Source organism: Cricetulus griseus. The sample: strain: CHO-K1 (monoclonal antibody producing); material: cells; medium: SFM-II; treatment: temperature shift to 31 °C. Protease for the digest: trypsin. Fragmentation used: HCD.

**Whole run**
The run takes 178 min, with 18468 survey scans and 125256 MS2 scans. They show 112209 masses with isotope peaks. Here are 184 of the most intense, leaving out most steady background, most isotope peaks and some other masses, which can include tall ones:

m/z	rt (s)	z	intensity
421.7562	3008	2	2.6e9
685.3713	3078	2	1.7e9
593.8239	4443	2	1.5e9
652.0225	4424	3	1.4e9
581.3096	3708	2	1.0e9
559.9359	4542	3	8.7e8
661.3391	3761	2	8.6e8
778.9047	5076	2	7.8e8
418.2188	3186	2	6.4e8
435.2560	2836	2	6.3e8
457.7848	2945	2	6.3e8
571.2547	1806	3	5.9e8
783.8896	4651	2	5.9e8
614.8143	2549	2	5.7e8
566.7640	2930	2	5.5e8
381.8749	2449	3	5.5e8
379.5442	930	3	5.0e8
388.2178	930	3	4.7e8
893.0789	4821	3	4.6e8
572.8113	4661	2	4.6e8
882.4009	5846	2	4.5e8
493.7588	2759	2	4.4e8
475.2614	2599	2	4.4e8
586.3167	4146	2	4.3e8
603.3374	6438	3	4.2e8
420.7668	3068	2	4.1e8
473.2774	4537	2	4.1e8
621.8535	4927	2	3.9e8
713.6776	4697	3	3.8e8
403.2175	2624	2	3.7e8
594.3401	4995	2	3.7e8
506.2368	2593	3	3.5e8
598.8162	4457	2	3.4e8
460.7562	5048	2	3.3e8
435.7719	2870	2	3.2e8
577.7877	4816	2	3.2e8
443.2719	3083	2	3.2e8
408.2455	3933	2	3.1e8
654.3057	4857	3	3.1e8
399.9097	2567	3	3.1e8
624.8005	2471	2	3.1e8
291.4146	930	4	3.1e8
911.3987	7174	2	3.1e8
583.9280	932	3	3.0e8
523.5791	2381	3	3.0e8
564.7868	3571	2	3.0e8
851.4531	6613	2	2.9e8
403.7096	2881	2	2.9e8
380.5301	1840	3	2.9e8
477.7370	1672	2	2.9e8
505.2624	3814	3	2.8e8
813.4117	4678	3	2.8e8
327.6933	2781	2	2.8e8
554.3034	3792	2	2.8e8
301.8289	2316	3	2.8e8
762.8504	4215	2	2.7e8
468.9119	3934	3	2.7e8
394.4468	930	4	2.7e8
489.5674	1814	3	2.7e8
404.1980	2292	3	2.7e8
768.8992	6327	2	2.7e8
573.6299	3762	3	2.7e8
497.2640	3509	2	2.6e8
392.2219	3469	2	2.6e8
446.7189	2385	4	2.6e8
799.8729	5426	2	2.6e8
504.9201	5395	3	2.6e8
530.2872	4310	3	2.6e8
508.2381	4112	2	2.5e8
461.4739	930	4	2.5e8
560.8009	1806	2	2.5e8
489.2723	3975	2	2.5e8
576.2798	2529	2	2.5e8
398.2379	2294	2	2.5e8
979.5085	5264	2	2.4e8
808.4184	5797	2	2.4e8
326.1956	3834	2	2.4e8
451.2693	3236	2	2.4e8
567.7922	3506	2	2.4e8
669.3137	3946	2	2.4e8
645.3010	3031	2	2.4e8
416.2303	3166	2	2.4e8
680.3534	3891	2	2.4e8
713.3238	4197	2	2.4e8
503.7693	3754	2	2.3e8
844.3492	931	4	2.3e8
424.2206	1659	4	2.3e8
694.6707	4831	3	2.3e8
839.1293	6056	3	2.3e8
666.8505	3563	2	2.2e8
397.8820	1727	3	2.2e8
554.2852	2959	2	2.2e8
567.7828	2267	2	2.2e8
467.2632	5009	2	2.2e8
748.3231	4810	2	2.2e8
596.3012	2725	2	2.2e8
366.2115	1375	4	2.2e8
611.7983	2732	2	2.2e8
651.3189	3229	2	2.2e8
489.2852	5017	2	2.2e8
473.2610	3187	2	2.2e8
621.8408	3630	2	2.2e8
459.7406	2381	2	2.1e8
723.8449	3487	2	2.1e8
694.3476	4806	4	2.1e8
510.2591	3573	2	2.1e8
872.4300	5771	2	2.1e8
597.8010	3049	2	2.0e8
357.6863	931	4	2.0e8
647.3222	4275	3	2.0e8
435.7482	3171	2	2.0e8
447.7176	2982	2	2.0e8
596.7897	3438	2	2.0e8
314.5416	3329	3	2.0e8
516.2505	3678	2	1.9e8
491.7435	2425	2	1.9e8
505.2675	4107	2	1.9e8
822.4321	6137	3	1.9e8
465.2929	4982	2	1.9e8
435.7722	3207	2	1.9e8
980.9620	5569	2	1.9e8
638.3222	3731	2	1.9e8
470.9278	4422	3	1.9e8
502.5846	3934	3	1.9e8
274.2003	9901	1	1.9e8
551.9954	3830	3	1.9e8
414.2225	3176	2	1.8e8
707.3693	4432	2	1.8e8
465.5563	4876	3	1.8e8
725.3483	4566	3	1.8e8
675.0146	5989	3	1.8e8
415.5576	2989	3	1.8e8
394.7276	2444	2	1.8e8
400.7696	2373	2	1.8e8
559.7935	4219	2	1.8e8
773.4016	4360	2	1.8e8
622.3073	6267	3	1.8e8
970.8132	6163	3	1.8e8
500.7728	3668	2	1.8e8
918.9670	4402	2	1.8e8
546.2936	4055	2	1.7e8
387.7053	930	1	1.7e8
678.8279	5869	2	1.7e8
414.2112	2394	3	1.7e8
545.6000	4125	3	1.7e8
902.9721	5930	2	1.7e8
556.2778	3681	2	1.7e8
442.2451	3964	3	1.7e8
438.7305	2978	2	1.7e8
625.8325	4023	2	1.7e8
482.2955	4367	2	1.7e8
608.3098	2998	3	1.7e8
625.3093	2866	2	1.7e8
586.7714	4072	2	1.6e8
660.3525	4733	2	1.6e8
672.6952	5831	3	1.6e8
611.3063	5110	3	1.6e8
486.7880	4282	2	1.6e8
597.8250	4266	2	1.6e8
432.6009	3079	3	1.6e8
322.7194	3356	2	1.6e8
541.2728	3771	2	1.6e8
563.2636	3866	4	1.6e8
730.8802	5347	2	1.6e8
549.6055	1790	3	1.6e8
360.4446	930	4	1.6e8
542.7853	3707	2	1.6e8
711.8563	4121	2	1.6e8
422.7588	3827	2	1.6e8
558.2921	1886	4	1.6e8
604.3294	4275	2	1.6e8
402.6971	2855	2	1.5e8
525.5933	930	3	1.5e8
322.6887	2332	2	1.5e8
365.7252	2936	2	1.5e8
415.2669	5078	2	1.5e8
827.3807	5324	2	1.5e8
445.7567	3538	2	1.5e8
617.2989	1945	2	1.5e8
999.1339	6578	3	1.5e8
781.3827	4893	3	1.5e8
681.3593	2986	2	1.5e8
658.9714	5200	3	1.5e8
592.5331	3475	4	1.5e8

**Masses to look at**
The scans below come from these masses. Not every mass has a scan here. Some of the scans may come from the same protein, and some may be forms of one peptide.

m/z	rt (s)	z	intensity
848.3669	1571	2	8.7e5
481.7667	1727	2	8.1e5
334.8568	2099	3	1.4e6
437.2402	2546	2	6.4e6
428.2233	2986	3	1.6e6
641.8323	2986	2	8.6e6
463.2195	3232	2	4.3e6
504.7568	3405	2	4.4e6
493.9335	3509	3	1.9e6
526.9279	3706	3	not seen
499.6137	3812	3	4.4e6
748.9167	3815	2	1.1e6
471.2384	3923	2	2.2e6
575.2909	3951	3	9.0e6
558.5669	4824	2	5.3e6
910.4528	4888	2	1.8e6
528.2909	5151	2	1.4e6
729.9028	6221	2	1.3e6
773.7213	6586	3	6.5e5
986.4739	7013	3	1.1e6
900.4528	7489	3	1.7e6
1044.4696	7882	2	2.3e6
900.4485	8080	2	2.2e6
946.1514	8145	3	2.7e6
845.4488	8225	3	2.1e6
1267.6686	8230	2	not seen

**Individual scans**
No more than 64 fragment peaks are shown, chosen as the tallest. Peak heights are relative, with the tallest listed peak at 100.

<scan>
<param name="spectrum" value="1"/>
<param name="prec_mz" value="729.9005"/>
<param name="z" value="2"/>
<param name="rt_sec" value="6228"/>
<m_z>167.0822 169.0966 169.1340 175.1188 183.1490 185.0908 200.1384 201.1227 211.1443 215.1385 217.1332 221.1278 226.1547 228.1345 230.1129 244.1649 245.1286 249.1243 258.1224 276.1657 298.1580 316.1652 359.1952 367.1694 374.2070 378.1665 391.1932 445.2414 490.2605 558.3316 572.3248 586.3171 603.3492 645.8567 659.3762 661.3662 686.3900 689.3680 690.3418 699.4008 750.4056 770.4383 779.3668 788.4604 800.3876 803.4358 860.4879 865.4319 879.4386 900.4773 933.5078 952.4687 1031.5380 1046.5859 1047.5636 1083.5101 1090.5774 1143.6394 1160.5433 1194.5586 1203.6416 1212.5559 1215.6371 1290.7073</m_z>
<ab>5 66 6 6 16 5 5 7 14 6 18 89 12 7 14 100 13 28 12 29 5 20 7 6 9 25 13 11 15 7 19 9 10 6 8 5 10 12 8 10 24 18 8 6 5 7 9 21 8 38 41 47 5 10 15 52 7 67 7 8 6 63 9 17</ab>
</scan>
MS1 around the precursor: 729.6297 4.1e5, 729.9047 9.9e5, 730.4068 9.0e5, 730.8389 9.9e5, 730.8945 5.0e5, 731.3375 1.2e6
Identified fragments: 244.1649 -> y2, 359.1952 -> y3, 586.3171 -> y5, 699.4008 -> y6, 770.4383 -> y7, 933.5078 -> y8, 1046.5859 -> y9, 1143.6394 -> y10, 572.3248 -> y10^2, 1290.7073 -> y11, 645.8567 -> y11^2, 169.0966 -> b2, 316.1652 -> b3, 689.3680 -> b6, 1215.6371 -> b11, 226.1547 -> y2-H2O, 298.1580 -> b3-H2O, 661.3662 -> a6, 374.2070 -> int PLY, 445.2414 -> int PLYA, 558.3316 -> int PLYAL, 686.3900 -> int PLYALQ
Candidates, best first:
  APFPLYALQVDPK	confident, 99%
Source protein: Prolactin regulatory element-binding protein (Preb, G3GXS8)
Probably co-isolated: TFEMSDFIVDTR/2 at m/z 730.84, with 175.1188 -> y1, 249.1243 -> b2, 276.1657 -> y2, 378.1665 -> b3, 391.1932 -> y3, 490.2605 -> y4, 603.3492 -> y5, 952.4687 -> y8, 1083.5101 -> y9, 1212.5559 -> y10

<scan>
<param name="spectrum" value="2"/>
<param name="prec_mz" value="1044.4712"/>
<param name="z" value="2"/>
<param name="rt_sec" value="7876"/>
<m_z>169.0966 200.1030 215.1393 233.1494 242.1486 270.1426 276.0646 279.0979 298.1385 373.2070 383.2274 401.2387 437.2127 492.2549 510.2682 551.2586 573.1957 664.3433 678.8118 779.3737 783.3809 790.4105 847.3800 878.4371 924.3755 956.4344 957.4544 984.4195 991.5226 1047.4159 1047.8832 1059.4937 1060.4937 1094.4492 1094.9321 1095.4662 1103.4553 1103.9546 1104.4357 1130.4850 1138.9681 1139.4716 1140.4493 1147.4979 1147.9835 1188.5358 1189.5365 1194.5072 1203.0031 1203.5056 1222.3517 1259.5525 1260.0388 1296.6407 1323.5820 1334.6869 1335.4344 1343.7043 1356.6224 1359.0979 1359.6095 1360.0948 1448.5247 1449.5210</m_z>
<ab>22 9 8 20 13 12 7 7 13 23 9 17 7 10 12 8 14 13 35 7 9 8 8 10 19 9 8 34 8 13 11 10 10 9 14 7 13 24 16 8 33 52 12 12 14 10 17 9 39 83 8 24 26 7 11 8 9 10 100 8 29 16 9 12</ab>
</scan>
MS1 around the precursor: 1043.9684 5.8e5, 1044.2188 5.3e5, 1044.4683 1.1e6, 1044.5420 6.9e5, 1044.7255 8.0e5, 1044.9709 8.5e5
Identified fragments: 924.3755 -> y8, 790.4105 -> b7-NH3
Candidates, best first:
  GFVNLYLQDNPEAC(cam)DYGL	possible, 60%
Source protein: Glutathione S-transferase omega (Gsto1, A0A9J7FQF3), if the peptide is right

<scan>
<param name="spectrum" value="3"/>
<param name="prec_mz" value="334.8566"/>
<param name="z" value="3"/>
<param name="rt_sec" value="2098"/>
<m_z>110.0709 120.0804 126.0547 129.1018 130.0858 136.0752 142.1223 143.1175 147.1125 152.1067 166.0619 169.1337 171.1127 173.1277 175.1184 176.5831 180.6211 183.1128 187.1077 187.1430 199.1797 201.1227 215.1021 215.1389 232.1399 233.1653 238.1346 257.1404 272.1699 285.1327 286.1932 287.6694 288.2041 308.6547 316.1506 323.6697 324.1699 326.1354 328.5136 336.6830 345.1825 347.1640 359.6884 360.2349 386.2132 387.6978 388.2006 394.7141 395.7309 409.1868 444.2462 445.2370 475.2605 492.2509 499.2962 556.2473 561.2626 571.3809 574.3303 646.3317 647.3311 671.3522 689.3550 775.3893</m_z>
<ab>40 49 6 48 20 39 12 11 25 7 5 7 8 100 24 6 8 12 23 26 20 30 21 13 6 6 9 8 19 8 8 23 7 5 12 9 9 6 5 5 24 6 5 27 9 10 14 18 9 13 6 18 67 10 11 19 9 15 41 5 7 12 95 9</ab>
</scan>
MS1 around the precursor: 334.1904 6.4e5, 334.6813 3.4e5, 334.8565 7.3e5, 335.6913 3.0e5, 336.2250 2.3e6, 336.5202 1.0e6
Identified fragments: 147.1125 -> y1, 360.2349 -> y3, 180.6211 -> y3^2, 475.2605 -> y4, 238.1346 -> y4^2, 574.3303 -> y5, 287.6694 -> y5^2, 689.3550 -> y6, 345.1825 -> y6^2, 394.7141 -> y7^2, 445.2370 -> y8^2, 215.1389 -> b2, 129.1018 -> y1-H2O, 130.0858 -> y1-NH3, 671.3522 -> y6-H2O, 187.1430 -> a2, 316.1506 -> int TVD
Candidates, best first:
  LTVDVN(deam)GRK	confident, 99%
Source protein: tRNA (cytosine(34)-C(5))-methyltransferase (Nsun2, A0A8C2LF44)

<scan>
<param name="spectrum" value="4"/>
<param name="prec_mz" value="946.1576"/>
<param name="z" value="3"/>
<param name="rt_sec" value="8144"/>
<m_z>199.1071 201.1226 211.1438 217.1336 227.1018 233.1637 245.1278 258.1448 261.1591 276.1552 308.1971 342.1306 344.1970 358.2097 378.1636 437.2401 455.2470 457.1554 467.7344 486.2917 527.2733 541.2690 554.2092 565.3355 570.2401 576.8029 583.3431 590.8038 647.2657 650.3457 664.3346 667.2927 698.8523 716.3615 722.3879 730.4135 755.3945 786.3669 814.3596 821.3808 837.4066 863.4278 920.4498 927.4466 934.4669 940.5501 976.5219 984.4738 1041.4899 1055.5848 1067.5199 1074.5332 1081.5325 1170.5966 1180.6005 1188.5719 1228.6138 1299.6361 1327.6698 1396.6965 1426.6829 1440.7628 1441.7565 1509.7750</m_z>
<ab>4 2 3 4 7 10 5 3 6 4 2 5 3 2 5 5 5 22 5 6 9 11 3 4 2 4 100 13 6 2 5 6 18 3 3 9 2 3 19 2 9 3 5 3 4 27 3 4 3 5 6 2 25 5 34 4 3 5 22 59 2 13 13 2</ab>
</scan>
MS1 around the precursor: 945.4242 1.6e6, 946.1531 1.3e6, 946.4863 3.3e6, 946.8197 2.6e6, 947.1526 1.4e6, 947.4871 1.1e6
Identified fragments: 276.1552 -> y2, 486.2917 -> y4, 583.3431 -> y5, 730.4135 -> y6, 940.5501 -> y8, 1055.5848 -> y9, 1170.5966 -> y10, 1299.6361 -> y11, 1396.6965 -> y12, 698.8523 -> y12^2, 1509.7750 -> y13, 755.3945 -> y13^2, 261.1591 -> b2, 722.3879 -> b6, 837.4066 -> b7, 934.4669 -> b8, 467.7344 -> b8^2, 1081.5325 -> b9, 541.2690 -> b9^2, 1180.6005 -> b10, 590.8038 -> b10^2, 1327.6698 -> b11, 664.3346 -> b11^2, 1440.7628 -> b12, 258.1448 -> y2-H2O, 565.3355 -> y5-H2O, 576.8029 -> y10-H2O^2, 233.1637 -> a2, 199.1071 -> int PE-CO, 211.1438 -> int IP, 217.1336 -> int PF-CO, 227.1018 -> int PE, 245.1278 -> int PF, 308.1971 -> int PPI, 342.1306 -> int EDP, 344.1970 -> int PFV, 358.2097 -> int FIP, 437.2401 -> int PPIE, 457.1554 -> int PEDD, 554.2092 -> int PEDDP, 667.2927 -> int PEDDPL, 1441.7565 -> b12 M+1
Candidates, best first:
  LFGFKEDPFVFIPEDDPLFPPIEK	probable, 90%
Source protein: tRNA (cytosine(34)-C(5))-methyltransferase (Nsun2, A0A8C2LF44)

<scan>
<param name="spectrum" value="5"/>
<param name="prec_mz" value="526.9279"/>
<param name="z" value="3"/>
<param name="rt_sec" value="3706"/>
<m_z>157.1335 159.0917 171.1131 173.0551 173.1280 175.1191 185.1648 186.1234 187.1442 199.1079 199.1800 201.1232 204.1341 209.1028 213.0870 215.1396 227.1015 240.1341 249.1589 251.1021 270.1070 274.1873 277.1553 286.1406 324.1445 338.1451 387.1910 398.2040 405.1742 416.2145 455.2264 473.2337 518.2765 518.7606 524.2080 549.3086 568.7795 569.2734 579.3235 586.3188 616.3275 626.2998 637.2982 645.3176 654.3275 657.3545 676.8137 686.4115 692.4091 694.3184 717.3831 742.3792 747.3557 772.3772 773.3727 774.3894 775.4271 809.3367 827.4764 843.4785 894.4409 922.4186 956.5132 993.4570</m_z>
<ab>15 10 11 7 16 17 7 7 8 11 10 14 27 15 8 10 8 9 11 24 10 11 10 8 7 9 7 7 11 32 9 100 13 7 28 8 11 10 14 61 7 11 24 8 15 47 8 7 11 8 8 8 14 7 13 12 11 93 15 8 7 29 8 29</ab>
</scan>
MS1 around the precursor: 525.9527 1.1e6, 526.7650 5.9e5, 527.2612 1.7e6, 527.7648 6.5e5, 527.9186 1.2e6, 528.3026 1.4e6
Identified fragments: 204.1341 -> y2, 416.2145 -> y4, 473.2337 -> y5, 586.3188 -> y6, 657.3545 -> y7, 209.1028 -> b2, 338.1451 -> b3, 524.2080 -> b5, 637.2982 -> b6, 694.3184 -> b7, 809.3367 -> b8, 405.1742 -> b8^2, 922.4186 -> b9, 993.4570 -> b10, 186.1234 -> y2-H2O, 398.2040 -> y4-H2O, 455.2264 -> y5-H2O, 171.1131 -> int IG, 173.0551 -> int GD, 213.0870 -> int PD, 270.1070 -> int GPD, 286.1406 -> int IGD
Candidates, best first:
  AHEGEIGDLALGPDGK	confident, 99%
Source protein: Prolactin regulatory element-binding protein (Preb, G3GXS8)

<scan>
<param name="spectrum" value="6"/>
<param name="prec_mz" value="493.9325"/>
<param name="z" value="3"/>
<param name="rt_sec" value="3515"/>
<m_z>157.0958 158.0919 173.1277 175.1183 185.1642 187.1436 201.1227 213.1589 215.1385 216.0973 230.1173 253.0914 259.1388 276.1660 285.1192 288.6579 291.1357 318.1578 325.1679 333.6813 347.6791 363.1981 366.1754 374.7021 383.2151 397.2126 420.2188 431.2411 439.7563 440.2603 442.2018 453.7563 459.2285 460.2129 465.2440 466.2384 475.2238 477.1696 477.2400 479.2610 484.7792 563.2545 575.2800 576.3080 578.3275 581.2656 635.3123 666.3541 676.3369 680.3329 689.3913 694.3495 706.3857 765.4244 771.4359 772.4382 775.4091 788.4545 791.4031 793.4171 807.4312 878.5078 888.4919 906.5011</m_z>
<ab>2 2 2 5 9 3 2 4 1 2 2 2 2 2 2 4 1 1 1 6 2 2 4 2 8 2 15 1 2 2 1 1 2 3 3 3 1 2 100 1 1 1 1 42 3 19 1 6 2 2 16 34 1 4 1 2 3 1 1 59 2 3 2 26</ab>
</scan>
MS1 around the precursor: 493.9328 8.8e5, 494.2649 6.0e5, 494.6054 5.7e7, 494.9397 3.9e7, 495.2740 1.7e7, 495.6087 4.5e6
Identified fragments: 694.3495 -> y6, 347.6791 -> y6^2, 791.4031 -> y7, 366.1754 -> b3, 576.3080 -> b5, 689.3913 -> b6, 676.3369 -> y6-H2O
Candidates, best first:
  FFAPLLPVGFEDK	likely, 75%
Source protein: Beta-mannosidase (LOC103159932, A0A9J7F6B2), if the peptide is right
Probably co-isolated: SQIHDIVLVGGSTR/3 at m/z 494.61, with 175.1183 -> y1, 216.0973 -> b2, 276.1660 -> y2, 363.1981 -> y3, 420.2188 -> y4, 466.2384 -> b4, 477.2400 -> y5, 581.2656 -> b5, 793.4171 -> b7, 906.5011 -> b8

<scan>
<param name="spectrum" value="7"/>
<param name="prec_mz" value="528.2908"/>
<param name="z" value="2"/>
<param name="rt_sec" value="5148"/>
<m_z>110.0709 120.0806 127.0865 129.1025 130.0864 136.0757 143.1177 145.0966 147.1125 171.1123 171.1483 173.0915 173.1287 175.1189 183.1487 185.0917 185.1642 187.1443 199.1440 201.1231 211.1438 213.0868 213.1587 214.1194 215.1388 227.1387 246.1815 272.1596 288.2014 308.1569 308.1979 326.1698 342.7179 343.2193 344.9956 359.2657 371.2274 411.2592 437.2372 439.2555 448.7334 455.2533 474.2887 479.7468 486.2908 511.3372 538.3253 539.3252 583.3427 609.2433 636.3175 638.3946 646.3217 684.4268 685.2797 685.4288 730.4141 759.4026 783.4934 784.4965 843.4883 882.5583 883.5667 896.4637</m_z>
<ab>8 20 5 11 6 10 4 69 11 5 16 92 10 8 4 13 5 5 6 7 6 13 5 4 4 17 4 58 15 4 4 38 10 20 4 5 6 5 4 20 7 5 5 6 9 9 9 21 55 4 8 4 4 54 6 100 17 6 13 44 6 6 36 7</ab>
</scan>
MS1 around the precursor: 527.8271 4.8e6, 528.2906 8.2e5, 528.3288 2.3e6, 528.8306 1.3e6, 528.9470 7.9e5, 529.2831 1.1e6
Compared with scan 4, this peptide measures about 1780.88 Da lighter. Shared peaks include that scan's y4, y5 and y6.
Identified fragments: 147.1125 -> y1, 486.2908 -> y4, 583.3427 -> y5, 730.4141 -> y6, 843.4883 -> y7, 213.0868 -> b2, 326.1698 -> b3, 129.1025 -> y1-H2O, 130.0864 -> y1-NH3, 371.2274 -> y3-H2O, 308.1569 -> b3-H2O, 185.0917 -> a2, 120.0806 -> Imm-F
Candidates, best first:
  DPLFPPIEK	confident, 99%
Source protein: tRNA (cytosine(34)-C(5))-methyltransferase (Nsun2, A0A8C2LF44)

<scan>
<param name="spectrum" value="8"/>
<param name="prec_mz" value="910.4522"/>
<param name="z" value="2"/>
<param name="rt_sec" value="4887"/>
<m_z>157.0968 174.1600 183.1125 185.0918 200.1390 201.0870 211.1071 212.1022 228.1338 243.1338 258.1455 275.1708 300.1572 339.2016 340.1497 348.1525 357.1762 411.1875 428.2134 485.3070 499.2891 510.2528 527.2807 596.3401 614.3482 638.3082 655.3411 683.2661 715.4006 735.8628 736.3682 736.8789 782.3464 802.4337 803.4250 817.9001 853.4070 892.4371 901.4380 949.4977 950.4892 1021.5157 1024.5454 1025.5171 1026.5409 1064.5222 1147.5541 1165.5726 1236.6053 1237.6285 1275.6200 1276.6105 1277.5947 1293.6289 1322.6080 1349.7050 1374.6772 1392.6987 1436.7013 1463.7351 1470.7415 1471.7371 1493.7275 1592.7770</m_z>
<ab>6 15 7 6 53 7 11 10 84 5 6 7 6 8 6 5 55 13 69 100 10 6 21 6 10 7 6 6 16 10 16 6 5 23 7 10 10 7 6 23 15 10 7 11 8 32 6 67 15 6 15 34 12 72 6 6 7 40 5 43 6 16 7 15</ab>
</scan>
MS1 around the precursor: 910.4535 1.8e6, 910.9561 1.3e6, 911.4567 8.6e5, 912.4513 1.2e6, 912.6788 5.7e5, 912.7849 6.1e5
Identified fragments: 275.1708 -> y2, 485.3070 -> y4, 614.3482 -> y5, 715.4006 -> y6, 802.4337 -> y7, 949.4977 -> y8, 1064.5222 -> y9, 1165.5726 -> y10, 1293.6289 -> y11, 1392.6987 -> y12, 1463.7351 -> y13, 1592.7770 -> y14, 228.1338 -> b2, 357.1762 -> b3, 428.2134 -> b4, 527.2807 -> b5, 655.3411 -> b6, 258.1455 -> y2-NH3, 596.3401 -> y5-H2O, 1147.5541 -> y10-H2O, 1275.6200 -> y11-H2O, 1276.6105 -> y11-NH3, 1374.6772 -> y12-H2O, 211.1071 -> b2-NH3, 340.1497 -> b3-NH3, 411.1875 -> b4-NH3, 510.2528 -> b5-NH3, 638.3082 -> b6-NH3, 853.4070 -> b8-H2O, 200.1390 -> a2, 499.2891 -> a5, 201.0870 -> int EA, 243.1338 -> int LE, 300.1572 -> int EAV, 339.2016 -> int PLQ
Candidates, best first:
  NLEAVQTDFSTEPLQK	confident, 99%
Source protein: Prolactin regulatory element-binding protein (Preb, G3GXS8)

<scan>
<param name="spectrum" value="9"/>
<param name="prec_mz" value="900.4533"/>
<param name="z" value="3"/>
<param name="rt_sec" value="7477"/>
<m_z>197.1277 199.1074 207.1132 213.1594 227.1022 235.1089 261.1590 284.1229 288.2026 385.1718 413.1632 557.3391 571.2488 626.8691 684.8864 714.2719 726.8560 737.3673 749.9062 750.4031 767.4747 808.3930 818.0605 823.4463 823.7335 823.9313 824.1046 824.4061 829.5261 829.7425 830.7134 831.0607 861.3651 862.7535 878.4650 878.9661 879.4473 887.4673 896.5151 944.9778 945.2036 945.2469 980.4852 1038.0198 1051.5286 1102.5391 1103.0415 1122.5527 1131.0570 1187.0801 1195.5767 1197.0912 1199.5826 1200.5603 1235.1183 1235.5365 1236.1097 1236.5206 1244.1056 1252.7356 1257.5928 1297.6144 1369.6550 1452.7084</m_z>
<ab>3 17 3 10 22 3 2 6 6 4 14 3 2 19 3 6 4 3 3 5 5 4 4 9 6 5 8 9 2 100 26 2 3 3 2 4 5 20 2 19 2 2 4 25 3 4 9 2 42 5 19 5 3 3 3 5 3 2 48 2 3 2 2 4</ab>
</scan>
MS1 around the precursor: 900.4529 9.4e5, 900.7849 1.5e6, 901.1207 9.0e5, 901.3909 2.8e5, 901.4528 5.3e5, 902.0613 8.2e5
Identified fragments: 288.2026 -> y2, 557.3391 -> y5, 767.4747 -> y7, 896.5151 -> y8, 1252.7356 -> y11, 626.8691 -> y11^2, 749.9062 -> y13^2, 823.4463 -> y14^2, 887.4673 -> y15^2, 944.9778 -> y16^2, 1038.0198 -> y17^2, 1102.5391 -> y18^2, 1131.0570 -> y19^2, 1195.5767 -> y20^2, 1244.1056 -> y21^2, 862.7535 -> y22^3, 213.1594 -> b2, 878.4650 -> y15-H2O^2, 878.9661 -> y15-NH3^2, 1122.5527 -> y19-NH3^2, 197.1277 -> int VP, 199.1074 -> int PE-CO, 227.1022 -> int PE, 284.1229 -> int PEG, 413.1632 -> int PEGE, 714.2719 -> int PEGEWD, 750.4031 -> y13^2 M+1, 1103.0415 -> y18^2 M+1
Candidates, best first:
  IVPEGEWDQFMDSLREPLPATLR	confident, 99%
Source protein: tRNA (cytosine(34)-C(5))-methyltransferase (Nsun2, A0A8C2LF44)

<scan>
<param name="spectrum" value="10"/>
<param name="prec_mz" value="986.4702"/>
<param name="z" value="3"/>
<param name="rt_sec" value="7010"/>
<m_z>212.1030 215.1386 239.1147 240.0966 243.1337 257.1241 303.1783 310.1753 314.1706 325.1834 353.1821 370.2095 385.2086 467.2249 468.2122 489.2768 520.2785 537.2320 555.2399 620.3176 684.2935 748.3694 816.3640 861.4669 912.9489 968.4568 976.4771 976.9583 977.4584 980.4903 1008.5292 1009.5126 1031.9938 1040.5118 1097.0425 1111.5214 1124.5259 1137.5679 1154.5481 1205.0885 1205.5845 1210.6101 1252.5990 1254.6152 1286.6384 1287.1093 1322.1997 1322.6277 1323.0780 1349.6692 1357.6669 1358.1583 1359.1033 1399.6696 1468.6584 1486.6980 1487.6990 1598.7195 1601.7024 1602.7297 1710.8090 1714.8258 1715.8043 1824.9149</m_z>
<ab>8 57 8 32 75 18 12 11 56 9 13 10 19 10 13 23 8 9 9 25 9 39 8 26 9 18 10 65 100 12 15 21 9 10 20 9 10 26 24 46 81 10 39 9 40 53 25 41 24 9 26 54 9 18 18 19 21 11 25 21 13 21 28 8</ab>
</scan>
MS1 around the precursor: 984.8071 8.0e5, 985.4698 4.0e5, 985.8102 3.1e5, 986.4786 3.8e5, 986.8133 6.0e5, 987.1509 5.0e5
Identified fragments: no assignments
Candidates, best first: no confident match

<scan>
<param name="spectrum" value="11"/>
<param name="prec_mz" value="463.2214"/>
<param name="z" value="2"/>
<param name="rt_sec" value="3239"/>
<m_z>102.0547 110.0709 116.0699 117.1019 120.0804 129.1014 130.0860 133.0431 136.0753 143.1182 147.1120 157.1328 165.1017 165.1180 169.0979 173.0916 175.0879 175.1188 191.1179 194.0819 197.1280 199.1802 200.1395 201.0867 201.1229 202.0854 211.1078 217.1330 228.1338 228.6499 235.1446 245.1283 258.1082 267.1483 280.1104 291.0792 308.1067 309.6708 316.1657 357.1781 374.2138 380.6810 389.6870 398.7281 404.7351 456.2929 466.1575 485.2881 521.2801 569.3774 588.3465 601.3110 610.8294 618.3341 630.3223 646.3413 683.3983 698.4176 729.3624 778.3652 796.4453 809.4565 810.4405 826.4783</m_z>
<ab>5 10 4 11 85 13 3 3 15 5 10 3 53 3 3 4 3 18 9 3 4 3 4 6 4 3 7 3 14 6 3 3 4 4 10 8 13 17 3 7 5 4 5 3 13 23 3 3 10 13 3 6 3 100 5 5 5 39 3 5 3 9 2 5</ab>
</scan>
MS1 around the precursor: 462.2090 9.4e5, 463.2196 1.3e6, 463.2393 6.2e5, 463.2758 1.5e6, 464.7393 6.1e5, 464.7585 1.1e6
Identified fragments: 175.1188 -> y1, 374.2138 -> y3, 521.2801 -> y4, 618.3341 -> y5, 309.6708 -> y5^2, 778.3652 -> y6, 389.6870 -> y6^2, 308.1067 -> b2, 601.3110 -> y5-NH3, 280.1104 -> a2, 217.1330 -> int PF-CO, 245.1283 -> int PF, 316.1657 -> int PFA, 120.0804 -> Imm-F, 133.0431 -> Imm-C(cam)
Candidates, best first:
  FC(cam)PFAQR	confident, 99%
Source protein: Glutathione S-transferase omega (Gsto1, A0A9J7FQF3)

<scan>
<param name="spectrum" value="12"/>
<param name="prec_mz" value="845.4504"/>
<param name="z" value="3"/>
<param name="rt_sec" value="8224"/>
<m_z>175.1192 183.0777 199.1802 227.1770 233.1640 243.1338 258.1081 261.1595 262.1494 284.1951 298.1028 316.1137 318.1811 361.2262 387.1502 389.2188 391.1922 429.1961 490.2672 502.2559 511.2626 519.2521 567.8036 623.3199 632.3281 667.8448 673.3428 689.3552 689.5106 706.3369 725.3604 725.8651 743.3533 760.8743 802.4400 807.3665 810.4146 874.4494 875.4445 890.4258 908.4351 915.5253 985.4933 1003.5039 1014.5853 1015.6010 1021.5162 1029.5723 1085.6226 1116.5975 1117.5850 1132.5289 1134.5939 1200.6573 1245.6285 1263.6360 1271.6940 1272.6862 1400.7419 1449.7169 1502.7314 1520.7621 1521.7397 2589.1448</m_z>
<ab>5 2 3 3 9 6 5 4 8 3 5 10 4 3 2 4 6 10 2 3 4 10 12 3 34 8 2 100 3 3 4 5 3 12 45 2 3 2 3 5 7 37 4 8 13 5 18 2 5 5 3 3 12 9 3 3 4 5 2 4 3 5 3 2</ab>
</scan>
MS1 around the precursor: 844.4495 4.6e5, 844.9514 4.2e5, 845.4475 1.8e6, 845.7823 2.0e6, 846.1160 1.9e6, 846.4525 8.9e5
Identified fragments: 175.1192 -> y1, 262.1494 -> y2, 391.1922 -> y3, 519.2521 -> y4, 632.3281 -> y5, 689.3552 -> y6, 802.4400 -> y7, 915.5253 -> y8, 1014.5853 -> y9, 1085.6226 -> y10, 1200.6573 -> y11, 1271.6940 -> y12, 1400.7419 -> y13, 261.1595 -> b2, 318.1811 -> b3, 389.2188 -> b4, 490.2672 -> b5, 706.3369 -> b7, 908.4351 -> b9, 1021.5162 -> b10, 1134.5939 -> b11, 1263.6360 -> b12, 1449.7169 -> b14, 1520.7621 -> b15, 890.4258 -> b9-H2O, 1003.5039 -> b10-H2O, 1116.5975 -> b11-H2O, 1245.6285 -> b12-H2O, 1502.7314 -> b15-H2O, 233.1640 -> a2, 361.2262 -> a4, 199.1802 -> int LL-CO, 227.1770 -> int LL, 243.1338 -> int LE, 258.1081 -> int QE, 284.1951 -> int AVL, 298.1028 -> int EAD-H2O, 316.1137 -> int EAD, 387.1502 -> int EADA, 429.1961 -> int LEAD, 1272.6862 -> y12 M+1
Candidates, best first:
  FLGATTDTTLLEADAVLLGLQESR	confident, 99%
Source protein: 28S ribosomal protein S28, mitochondrial isoform X2 (Mrps28, A0A8C2MIG0)

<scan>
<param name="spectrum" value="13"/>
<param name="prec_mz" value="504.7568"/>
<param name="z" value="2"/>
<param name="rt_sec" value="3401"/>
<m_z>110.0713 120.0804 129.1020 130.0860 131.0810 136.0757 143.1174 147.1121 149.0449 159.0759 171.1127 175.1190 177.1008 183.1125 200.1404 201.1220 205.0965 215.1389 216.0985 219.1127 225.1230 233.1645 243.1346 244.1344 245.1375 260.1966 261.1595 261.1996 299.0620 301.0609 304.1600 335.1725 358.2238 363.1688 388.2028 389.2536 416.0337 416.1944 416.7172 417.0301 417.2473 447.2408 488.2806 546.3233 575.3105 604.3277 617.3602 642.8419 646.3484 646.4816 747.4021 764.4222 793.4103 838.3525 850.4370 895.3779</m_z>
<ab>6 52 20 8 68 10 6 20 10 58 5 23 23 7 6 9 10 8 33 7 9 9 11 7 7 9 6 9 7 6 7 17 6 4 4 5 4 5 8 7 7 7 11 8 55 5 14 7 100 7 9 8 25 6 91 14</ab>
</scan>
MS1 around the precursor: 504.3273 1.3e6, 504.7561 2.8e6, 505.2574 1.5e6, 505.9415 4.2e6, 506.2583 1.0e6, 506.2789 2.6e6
Identified fragments: 175.1190 -> y1, 304.1600 -> y2, 417.2473 -> y3, 488.2806 -> y4, 575.3105 -> y5, 646.3484 -> y6, 793.4103 -> y7, 850.4370 -> y8, 159.0759 -> b2, 216.0985 -> b3, 363.1688 -> b4, 388.2028 -> y7-H2O^2, 416.7172 -> y8-H2O^2, 416.1944 -> b5-H2O, 131.0810 -> a2, 335.1725 -> a4, 177.1008 -> int GF-CO, 205.0965 -> int GF, 215.1389 -> int LE-CO, 219.1127 -> int FA, 225.1230 -> int LE-H2O, 243.1346 -> int LE, 120.0804 -> Imm-F
Candidates, best first:
  SAGFASALER	confident, 99%
Source protein: 28S ribosomal protein S28, mitochondrial isoform X2 (Mrps28, A0A8C2MIG0)

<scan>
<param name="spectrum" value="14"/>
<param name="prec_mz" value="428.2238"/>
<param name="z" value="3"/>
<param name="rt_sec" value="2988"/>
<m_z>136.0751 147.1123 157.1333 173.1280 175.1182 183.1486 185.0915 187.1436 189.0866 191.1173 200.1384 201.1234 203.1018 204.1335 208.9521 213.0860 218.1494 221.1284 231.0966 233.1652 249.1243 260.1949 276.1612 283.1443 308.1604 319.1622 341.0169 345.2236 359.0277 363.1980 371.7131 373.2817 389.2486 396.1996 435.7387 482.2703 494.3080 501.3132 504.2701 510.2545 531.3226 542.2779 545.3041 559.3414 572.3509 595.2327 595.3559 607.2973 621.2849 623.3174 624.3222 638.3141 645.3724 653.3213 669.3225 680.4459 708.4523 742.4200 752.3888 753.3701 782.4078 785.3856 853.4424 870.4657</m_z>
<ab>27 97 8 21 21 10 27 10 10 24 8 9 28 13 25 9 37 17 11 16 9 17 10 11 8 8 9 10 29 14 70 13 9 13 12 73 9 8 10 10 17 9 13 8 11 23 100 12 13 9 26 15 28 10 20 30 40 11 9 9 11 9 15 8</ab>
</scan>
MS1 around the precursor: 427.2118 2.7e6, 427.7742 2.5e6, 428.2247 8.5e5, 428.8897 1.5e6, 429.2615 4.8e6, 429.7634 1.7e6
Identified fragments: 147.1123 -> y1, 218.1494 -> y2, 559.3414 -> y5, 870.4657 -> y8, 435.7387 -> y8^2, 213.0860 -> b2, 200.1384 -> y2-H2O, 201.1234 -> y2-NH3, 853.4424 -> y8-NH3, 185.0915 -> a2
Candidates, best first:
  DPTVSSHLIDAK	probable, 90%
Source protein: Glutathione S-transferase omega (Gsto1, A0A9J7FQF3)

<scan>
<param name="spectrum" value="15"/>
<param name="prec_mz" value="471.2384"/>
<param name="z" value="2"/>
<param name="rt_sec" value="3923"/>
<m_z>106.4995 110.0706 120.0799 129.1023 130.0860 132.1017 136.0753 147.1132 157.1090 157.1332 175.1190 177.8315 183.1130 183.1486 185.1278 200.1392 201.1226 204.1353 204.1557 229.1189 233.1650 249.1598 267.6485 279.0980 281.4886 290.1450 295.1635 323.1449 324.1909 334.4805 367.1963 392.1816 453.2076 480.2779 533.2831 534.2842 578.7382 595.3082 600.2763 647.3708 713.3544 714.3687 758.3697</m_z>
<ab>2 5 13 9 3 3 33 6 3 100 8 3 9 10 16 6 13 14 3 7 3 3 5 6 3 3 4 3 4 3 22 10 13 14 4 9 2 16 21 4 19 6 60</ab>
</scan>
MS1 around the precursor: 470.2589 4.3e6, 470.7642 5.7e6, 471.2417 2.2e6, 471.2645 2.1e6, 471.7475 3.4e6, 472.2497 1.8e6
Identified fragments: 175.1190 -> y1, 290.1450 -> y2, 453.2076 -> y3, 600.2763 -> y4, 713.3544 -> y5, 229.1189 -> b2, 157.1090 -> y1-H2O, 324.1909 -> b3-H2O, 201.1226 -> a2, 120.0799 -> Imm-F, 136.0753 -> Imm-Y
Candidates, best first:
  EVLFYDR	confident, 99%
Source protein: tRNA (cytosine(34)-C(5))-methyltransferase (Nsun2, A0A8C2LF44)

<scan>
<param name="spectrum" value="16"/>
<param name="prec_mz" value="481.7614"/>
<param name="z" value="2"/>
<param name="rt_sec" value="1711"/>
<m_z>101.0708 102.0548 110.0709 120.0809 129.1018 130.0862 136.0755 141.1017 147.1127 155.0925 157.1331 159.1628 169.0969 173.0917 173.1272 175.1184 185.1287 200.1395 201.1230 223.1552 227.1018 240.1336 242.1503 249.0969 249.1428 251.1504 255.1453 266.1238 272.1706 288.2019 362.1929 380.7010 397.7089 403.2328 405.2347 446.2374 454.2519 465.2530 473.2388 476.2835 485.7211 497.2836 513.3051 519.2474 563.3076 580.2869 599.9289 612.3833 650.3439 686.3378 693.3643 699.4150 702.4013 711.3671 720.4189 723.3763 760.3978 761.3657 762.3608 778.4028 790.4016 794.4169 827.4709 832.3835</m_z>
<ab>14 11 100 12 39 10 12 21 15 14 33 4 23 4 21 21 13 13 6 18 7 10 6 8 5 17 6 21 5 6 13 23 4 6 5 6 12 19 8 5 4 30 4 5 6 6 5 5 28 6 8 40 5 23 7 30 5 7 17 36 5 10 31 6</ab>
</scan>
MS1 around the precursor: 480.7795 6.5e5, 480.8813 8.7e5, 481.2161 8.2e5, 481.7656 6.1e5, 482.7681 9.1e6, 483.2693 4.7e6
Identified fragments: 175.1184 -> y1, 288.2019 -> y2, 476.2835 -> y4, 563.3076 -> y5, 650.3439 -> y6, 778.4028 -> y7, 185.1287 -> b2, 760.3978 -> y7-H2O, 380.7010 -> y7-H2O^2, 157.1331 -> a2, 101.0708 -> Imm-Q
Candidates, best first:
  AIQSSTSIR	probable, 90%
Source protein: Cullin-4A (A0A8C2MMH7)
Probably co-isolated: APAPEPGAPR/2 at m/z 481.75, with 169.0969 -> b2, 240.1336 -> b3, 272.1706 -> y2, 497.2836 -> y5, 723.3763 -> y7, 794.4169 -> y8

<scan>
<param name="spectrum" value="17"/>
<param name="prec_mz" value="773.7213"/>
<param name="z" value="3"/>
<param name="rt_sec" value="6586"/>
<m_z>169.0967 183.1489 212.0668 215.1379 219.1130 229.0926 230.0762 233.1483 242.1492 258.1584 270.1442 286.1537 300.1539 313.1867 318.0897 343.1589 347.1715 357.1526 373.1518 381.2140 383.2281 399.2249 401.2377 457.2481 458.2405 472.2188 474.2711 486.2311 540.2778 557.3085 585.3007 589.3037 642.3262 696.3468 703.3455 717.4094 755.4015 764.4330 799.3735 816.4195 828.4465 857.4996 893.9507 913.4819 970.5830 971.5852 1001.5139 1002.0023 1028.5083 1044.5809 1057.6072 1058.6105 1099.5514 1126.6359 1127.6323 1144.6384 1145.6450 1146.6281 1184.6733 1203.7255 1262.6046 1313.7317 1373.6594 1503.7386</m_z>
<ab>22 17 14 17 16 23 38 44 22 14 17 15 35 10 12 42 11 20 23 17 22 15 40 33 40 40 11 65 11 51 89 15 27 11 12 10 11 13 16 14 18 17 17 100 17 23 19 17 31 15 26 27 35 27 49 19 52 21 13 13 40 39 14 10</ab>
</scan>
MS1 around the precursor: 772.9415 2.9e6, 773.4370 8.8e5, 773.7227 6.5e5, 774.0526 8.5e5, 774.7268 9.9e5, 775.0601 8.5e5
Identified fragments: 381.2140 -> y3, 589.3037 -> y5, 703.3455 -> y6, 913.4819 -> y8, 457.2481 -> y8^2, 1028.5083 -> y9, 1099.5514 -> y10, 1262.6046 -> y11, 229.0926 -> b2, 357.1526 -> b3, 1503.7386 -> b13, 1373.6594 -> y12-NH3, 212.0668 -> b2-NH3, 799.3735 -> b7-NH3, 313.1867 -> int QAL, 347.1715 -> int FQA, 696.3468 -> int PLNAHY
Candidates, best first:
  NNQFQALLQYADPLNAHYAK	confident, 99%
Source protein: Polypyrimidine tract-binding protein 3 (Ptbp3, A0A8C2N1C7)

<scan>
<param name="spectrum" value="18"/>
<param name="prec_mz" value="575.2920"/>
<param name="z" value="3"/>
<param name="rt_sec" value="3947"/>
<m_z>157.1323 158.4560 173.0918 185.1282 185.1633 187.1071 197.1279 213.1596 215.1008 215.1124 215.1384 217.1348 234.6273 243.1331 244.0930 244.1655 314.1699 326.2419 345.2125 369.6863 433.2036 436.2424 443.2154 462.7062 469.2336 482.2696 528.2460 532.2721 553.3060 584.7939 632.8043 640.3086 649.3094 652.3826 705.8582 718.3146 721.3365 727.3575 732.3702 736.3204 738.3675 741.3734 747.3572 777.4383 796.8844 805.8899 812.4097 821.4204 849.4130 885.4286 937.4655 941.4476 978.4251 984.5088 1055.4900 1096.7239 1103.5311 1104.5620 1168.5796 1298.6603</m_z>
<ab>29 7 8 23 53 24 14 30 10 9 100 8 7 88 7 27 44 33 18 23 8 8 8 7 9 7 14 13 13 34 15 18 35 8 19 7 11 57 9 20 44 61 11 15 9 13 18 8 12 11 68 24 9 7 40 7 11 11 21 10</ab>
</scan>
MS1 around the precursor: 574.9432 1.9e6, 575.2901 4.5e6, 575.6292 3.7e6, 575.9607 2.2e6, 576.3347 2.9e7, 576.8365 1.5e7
Identified fragments: 244.1655 -> y2, 345.2125 -> y3, 482.2696 -> y4, 553.3060 -> y5, 652.3826 -> y6, 812.4097 -> y7, 941.4476 -> y8, 1055.4900 -> y9, 528.2460 -> y9^2, 1168.5796 -> y10, 584.7939 -> y10^2, 649.3094 -> y11^2, 705.8582 -> y12^2, 741.3734 -> y13^2, 805.8899 -> y14^2, 243.1331 -> b2, 314.1699 -> b3, 640.3086 -> y11-H2O^2, 732.3702 -> y13-H2O^2, 796.8844 -> y14-H2O^2, 215.1384 -> a2, 157.1323 -> int AL-CO, 185.1282 -> int AL, 244.0930 -> int NE, 443.2154 -> int EALE
Candidates, best first:
  LEALELNEC(cam)VAHTPK	confident, 99%
Source protein: Glutathione S-transferase omega (Gsto1, A0A9J7FQF3)

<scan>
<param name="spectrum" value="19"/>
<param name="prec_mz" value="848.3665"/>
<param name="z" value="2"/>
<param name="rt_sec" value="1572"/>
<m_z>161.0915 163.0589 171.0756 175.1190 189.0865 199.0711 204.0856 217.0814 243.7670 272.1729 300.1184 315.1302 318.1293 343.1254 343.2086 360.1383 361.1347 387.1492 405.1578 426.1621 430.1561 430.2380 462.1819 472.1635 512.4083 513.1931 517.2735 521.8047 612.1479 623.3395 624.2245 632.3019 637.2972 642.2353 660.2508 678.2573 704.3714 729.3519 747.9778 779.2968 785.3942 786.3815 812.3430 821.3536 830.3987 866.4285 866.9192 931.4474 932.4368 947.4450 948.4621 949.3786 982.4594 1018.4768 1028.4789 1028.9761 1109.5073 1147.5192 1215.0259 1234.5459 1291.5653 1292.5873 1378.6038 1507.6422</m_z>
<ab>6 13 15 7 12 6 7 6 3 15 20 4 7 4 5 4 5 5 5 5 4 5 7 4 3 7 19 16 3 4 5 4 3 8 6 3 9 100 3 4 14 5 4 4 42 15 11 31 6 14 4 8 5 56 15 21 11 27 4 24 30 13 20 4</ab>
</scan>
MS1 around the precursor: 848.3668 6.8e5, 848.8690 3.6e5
Identified fragments: 175.1190 -> y1, 272.1729 -> y2, 343.2086 -> y3, 430.2380 -> y4, 517.2735 -> y5, 632.3019 -> y6, 729.3519 -> y7, 830.3987 -> y8, 931.4474 -> y9, 1018.4768 -> y10, 1147.5192 -> y11, 1234.5459 -> y12, 1291.5653 -> y13, 1378.6038 -> y14, 1507.6422 -> y15, 189.0865 -> b2, 318.1293 -> b3, 405.1578 -> b4, 462.1819 -> b5, 678.2573 -> b7, 171.0756 -> b2-H2O, 300.1184 -> b3-H2O, 387.1492 -> b4-H2O, 660.2508 -> b7-H2O, 949.3786 -> b10-H2O, 161.0915 -> a2, 199.0711 -> int ES-H2O, 217.0814 -> int ES, 361.1347 -> int ESGS
Candidates, best first:
  STESGSESTTPDSSAPR	confident, 99%
Source protein: 28S ribosomal protein S28, mitochondrial isoform X2 (Mrps28, A0A8C2MIG0)

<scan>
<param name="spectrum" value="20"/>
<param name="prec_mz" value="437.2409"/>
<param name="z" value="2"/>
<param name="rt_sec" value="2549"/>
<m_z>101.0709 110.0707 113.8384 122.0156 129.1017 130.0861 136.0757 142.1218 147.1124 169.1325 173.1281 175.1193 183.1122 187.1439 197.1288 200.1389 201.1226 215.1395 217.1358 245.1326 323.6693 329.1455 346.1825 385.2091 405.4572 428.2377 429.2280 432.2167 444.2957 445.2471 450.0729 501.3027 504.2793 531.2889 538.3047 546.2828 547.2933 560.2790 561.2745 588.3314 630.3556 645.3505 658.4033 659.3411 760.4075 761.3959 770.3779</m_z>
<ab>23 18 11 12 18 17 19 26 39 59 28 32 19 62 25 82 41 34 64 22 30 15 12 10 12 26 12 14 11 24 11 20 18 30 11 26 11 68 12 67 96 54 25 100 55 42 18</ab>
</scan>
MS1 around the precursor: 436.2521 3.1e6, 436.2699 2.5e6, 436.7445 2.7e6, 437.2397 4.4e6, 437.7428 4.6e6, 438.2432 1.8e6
Compared with scan 3, the neutral mass is about 129.08 Da lighter. Recurring here: scan 3's b2. Moved by the same mass: that scan's y4 to 346.1825 (y3 here), y5 to 445.2471 (y4 here), y6 to 560.2790 (y5 here).
Identified fragments: 175.1193 -> y1, 346.1825 -> y3, 445.2471 -> y4, 560.2790 -> y5, 659.3411 -> y6, 760.4075 -> y7, 215.1395 -> b2, 429.2280 -> b4, 197.1288 -> b2-H2O, 187.1439 -> a2, 428.2377 -> p-H2O^2, 329.1455 -> int DVN
Candidates, best first:
  LTVDVNGR	confident, 99%
Source protein: tRNA (cytosine(34)-C(5))-methyltransferase (Nsun2, A0A8C2LF44)

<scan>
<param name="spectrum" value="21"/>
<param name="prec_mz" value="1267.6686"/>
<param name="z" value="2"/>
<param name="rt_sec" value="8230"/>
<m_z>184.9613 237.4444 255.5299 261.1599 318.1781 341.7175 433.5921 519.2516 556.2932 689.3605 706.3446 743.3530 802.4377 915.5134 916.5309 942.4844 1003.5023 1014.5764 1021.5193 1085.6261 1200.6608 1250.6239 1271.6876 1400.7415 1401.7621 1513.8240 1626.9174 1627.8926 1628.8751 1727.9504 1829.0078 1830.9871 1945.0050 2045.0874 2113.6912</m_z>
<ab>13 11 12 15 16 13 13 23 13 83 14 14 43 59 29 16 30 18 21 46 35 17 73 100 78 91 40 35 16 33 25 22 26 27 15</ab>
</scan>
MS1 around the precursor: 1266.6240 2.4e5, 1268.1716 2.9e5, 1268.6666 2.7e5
The same neutral mass as scan 12, in a different charge state and at about the same time. Shared peaks include that scan's y6, y7, y8, y9, y10, y11, y12 and y13.
Identified fragments: 519.2516 -> y4, 689.3605 -> y6, 802.4377 -> y7, 915.5134 -> y8, 1014.5764 -> y9, 1085.6261 -> y10, 1200.6608 -> y11, 1271.6876 -> y12, 1400.7415 -> y13, 1513.8240 -> y14, 1626.9174 -> y15, 1727.9504 -> y16, 1829.0078 -> y17, 2045.0874 -> y19, 261.1599 -> b2, 318.1781 -> b3, 706.3446 -> b7, 1021.5193 -> b10, 1003.5023 -> b10-H2O
Candidates, best first:
  FLGATTDTTLLEADAVLLGLQESR	confident, 99%
Source protein: 28S ribosomal protein S28, mitochondrial isoform X2 (Mrps28, A0A8C2MIG0)

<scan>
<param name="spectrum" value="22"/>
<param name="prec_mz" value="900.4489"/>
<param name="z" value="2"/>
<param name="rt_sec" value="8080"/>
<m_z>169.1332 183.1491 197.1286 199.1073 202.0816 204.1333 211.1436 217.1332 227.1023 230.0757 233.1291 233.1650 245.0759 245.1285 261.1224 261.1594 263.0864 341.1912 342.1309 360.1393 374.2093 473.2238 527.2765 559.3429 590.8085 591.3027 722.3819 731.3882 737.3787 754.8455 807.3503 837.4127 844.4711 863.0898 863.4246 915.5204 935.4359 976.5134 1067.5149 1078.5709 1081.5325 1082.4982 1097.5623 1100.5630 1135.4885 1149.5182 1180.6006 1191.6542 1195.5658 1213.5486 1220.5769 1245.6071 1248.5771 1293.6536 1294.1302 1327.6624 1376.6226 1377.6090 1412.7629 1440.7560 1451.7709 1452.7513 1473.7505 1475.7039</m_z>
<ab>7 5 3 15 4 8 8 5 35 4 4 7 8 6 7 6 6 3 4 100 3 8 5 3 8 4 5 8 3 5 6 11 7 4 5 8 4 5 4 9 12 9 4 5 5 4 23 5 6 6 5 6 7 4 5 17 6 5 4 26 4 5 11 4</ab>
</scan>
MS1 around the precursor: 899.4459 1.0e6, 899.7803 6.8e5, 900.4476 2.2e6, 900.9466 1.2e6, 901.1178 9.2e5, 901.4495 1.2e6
Relative to scan 4, this peptide measures about 1036.57 Da lighter. Recurring here: scan 4's b2, b6, b7, b9, b10, b10^2, b11 and b12.
Identified fragments: 263.0864 -> y2, 360.1393 -> y3, 473.2238 -> y4, 261.1594 -> b2, 722.3819 -> b6, 837.4127 -> b7, 1081.5325 -> b9, 1180.6006 -> b10, 590.8085 -> b10^2, 1327.6624 -> b11, 1440.7560 -> b12, 245.0759 -> y2-H2O, 342.1309 -> y3-H2O, 233.1650 -> a2, 1412.7629 -> a12, 183.1491 -> int IP-CO, 199.1073 -> int PE-CO, 211.1436 -> int IP, 217.1332 -> int PF-CO, 227.1023 -> int PE, 245.1285 -> int PF
Candidates, best first:
  LFGFKEDPFVFIPED	confident, 99%
Source protein: tRNA (cytosine(34)-C(5))-methyltransferase (Nsun2, A0A8C2LF44)

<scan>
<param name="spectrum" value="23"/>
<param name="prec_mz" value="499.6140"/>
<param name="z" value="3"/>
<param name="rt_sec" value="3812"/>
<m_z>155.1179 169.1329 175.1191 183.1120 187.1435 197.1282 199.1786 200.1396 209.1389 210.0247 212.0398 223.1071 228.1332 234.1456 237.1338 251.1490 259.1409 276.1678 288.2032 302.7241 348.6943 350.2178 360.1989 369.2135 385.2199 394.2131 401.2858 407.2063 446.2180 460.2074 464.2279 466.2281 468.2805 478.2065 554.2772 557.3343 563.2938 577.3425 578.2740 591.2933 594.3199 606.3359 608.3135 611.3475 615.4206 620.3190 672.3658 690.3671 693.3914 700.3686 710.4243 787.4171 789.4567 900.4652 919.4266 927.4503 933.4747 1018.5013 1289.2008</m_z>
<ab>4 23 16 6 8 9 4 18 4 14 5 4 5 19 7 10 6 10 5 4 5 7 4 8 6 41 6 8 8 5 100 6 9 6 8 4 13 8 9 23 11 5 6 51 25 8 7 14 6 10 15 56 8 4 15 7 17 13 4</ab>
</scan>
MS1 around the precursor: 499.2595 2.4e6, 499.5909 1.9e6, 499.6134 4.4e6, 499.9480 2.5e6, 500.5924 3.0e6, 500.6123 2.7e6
Identified fragments: 234.1456 -> y2, 478.2065 -> y4, 591.2933 -> y5, 690.3671 -> y6, 787.4171 -> y7, 394.2131 -> y7^2, 611.3475 -> b6, 710.4243 -> b7, 460.2074 -> y4-H2O, 672.3658 -> y6-H2O, 594.3199 -> b6-NH3, 693.3914 -> b7-NH3, 789.4567 -> b8-H2O, 369.2135 -> int PTGL, 468.2805 -> int PTGLV, 554.2772 -> int PVLED
Candidates, best first:
  KNPTGLVPVLEDSK	probable, 90%
Source protein: Glutathione S-transferase omega (Gsto1, A0A9J7FQF3)

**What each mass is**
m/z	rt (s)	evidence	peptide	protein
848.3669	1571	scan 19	STESGSESTTPDSSAPR	Mrps28
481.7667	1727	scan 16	AIQSSTSIR	Cullin-4A (A0A8C2MMH7)
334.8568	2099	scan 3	LTVDVN(deam)GRK	Nsun2
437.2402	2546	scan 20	LTVDVNGR	Nsun2
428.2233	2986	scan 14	DPTVSSHLIDAK	Gsto1
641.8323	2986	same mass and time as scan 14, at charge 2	DPTVSSHLIDAK	Gsto1
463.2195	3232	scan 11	FC(cam)PFAQR	Gsto1
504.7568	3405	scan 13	SAGFASALER	Mrps28
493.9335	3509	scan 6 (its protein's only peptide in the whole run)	FFAPLLPVGFEDK (uncertain)	Beta-mannosidase (A0A9J7F6B2), if the peptide is right (rests on one peptide)
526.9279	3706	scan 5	AHEGEIGDLALGPDGK	Preb
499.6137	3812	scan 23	KNPTGLVPVLEDSK	Gsto1
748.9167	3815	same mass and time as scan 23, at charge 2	KNPTGLVPVLEDSK	Gsto1
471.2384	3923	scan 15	EVLFYDR	Nsun2
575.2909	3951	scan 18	LEALELNEC(cam)VAHTPK	Gsto1
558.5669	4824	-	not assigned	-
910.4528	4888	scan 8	NLEAVQTDFSTEPLQK	Preb
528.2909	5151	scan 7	DPLFPPIEK	Nsun2
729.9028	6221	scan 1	APFPLYALQVDPK	Preb
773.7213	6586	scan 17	NNQFQALLQYADPLNAHYAK	Ptbp3
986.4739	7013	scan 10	not assigned	-
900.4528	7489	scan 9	IVPEGEWDQFMDSLREPLPATLR	Nsun2
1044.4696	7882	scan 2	GFVNLYLQDNPEAC(cam)DYGL (uncertain)	Gsto1, if the peptide is right
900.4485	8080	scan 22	LFGFKEDPFVFIPED	Nsun2
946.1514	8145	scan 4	LFGFKEDPFVFIPEDDPLFPPIEK	Nsun2
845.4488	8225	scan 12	FLGATTDTTLLEADAVLLGLQESR	Mrps28
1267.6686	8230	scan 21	FLGATTDTTLLEADAVLLGLQESR	Mrps28

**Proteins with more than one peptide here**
- Scans 1, 5 and 8: 3 peptides of Prolactin regulatory element-binding protein (Preb, G3GXS8). These scans cover residues 12-24, 143-158 and 194-209 of its 417 residues.
- Scans 3, 4, 7, 9, 15, 20 and 22: 7 peptides of tRNA (cytosine(34)-C(5))-methyltransferase (Nsun2, A0A8C2LF44). These scans cover residues 55-77, 247-262 and 508-531 of its 754 residues.
- Scans 11, 14, 18 and 23: 4 peptides of Glutathione S-transferase omega (Gsto1, A0A9J7FQF3). These scans cover residues 31-37, 66-79, 183-197 and 208-219 of its 240 residues. Scan 2 may belong here too.
- Scans 12, 13, 19 and 21: 3 peptides of 28S ribosomal protein S28, mitochondrial isoform X2 (Mrps28, A0A8C2MIG0). These scans cover residues 30-46, 49-58 and 152-175 of its 186 residues.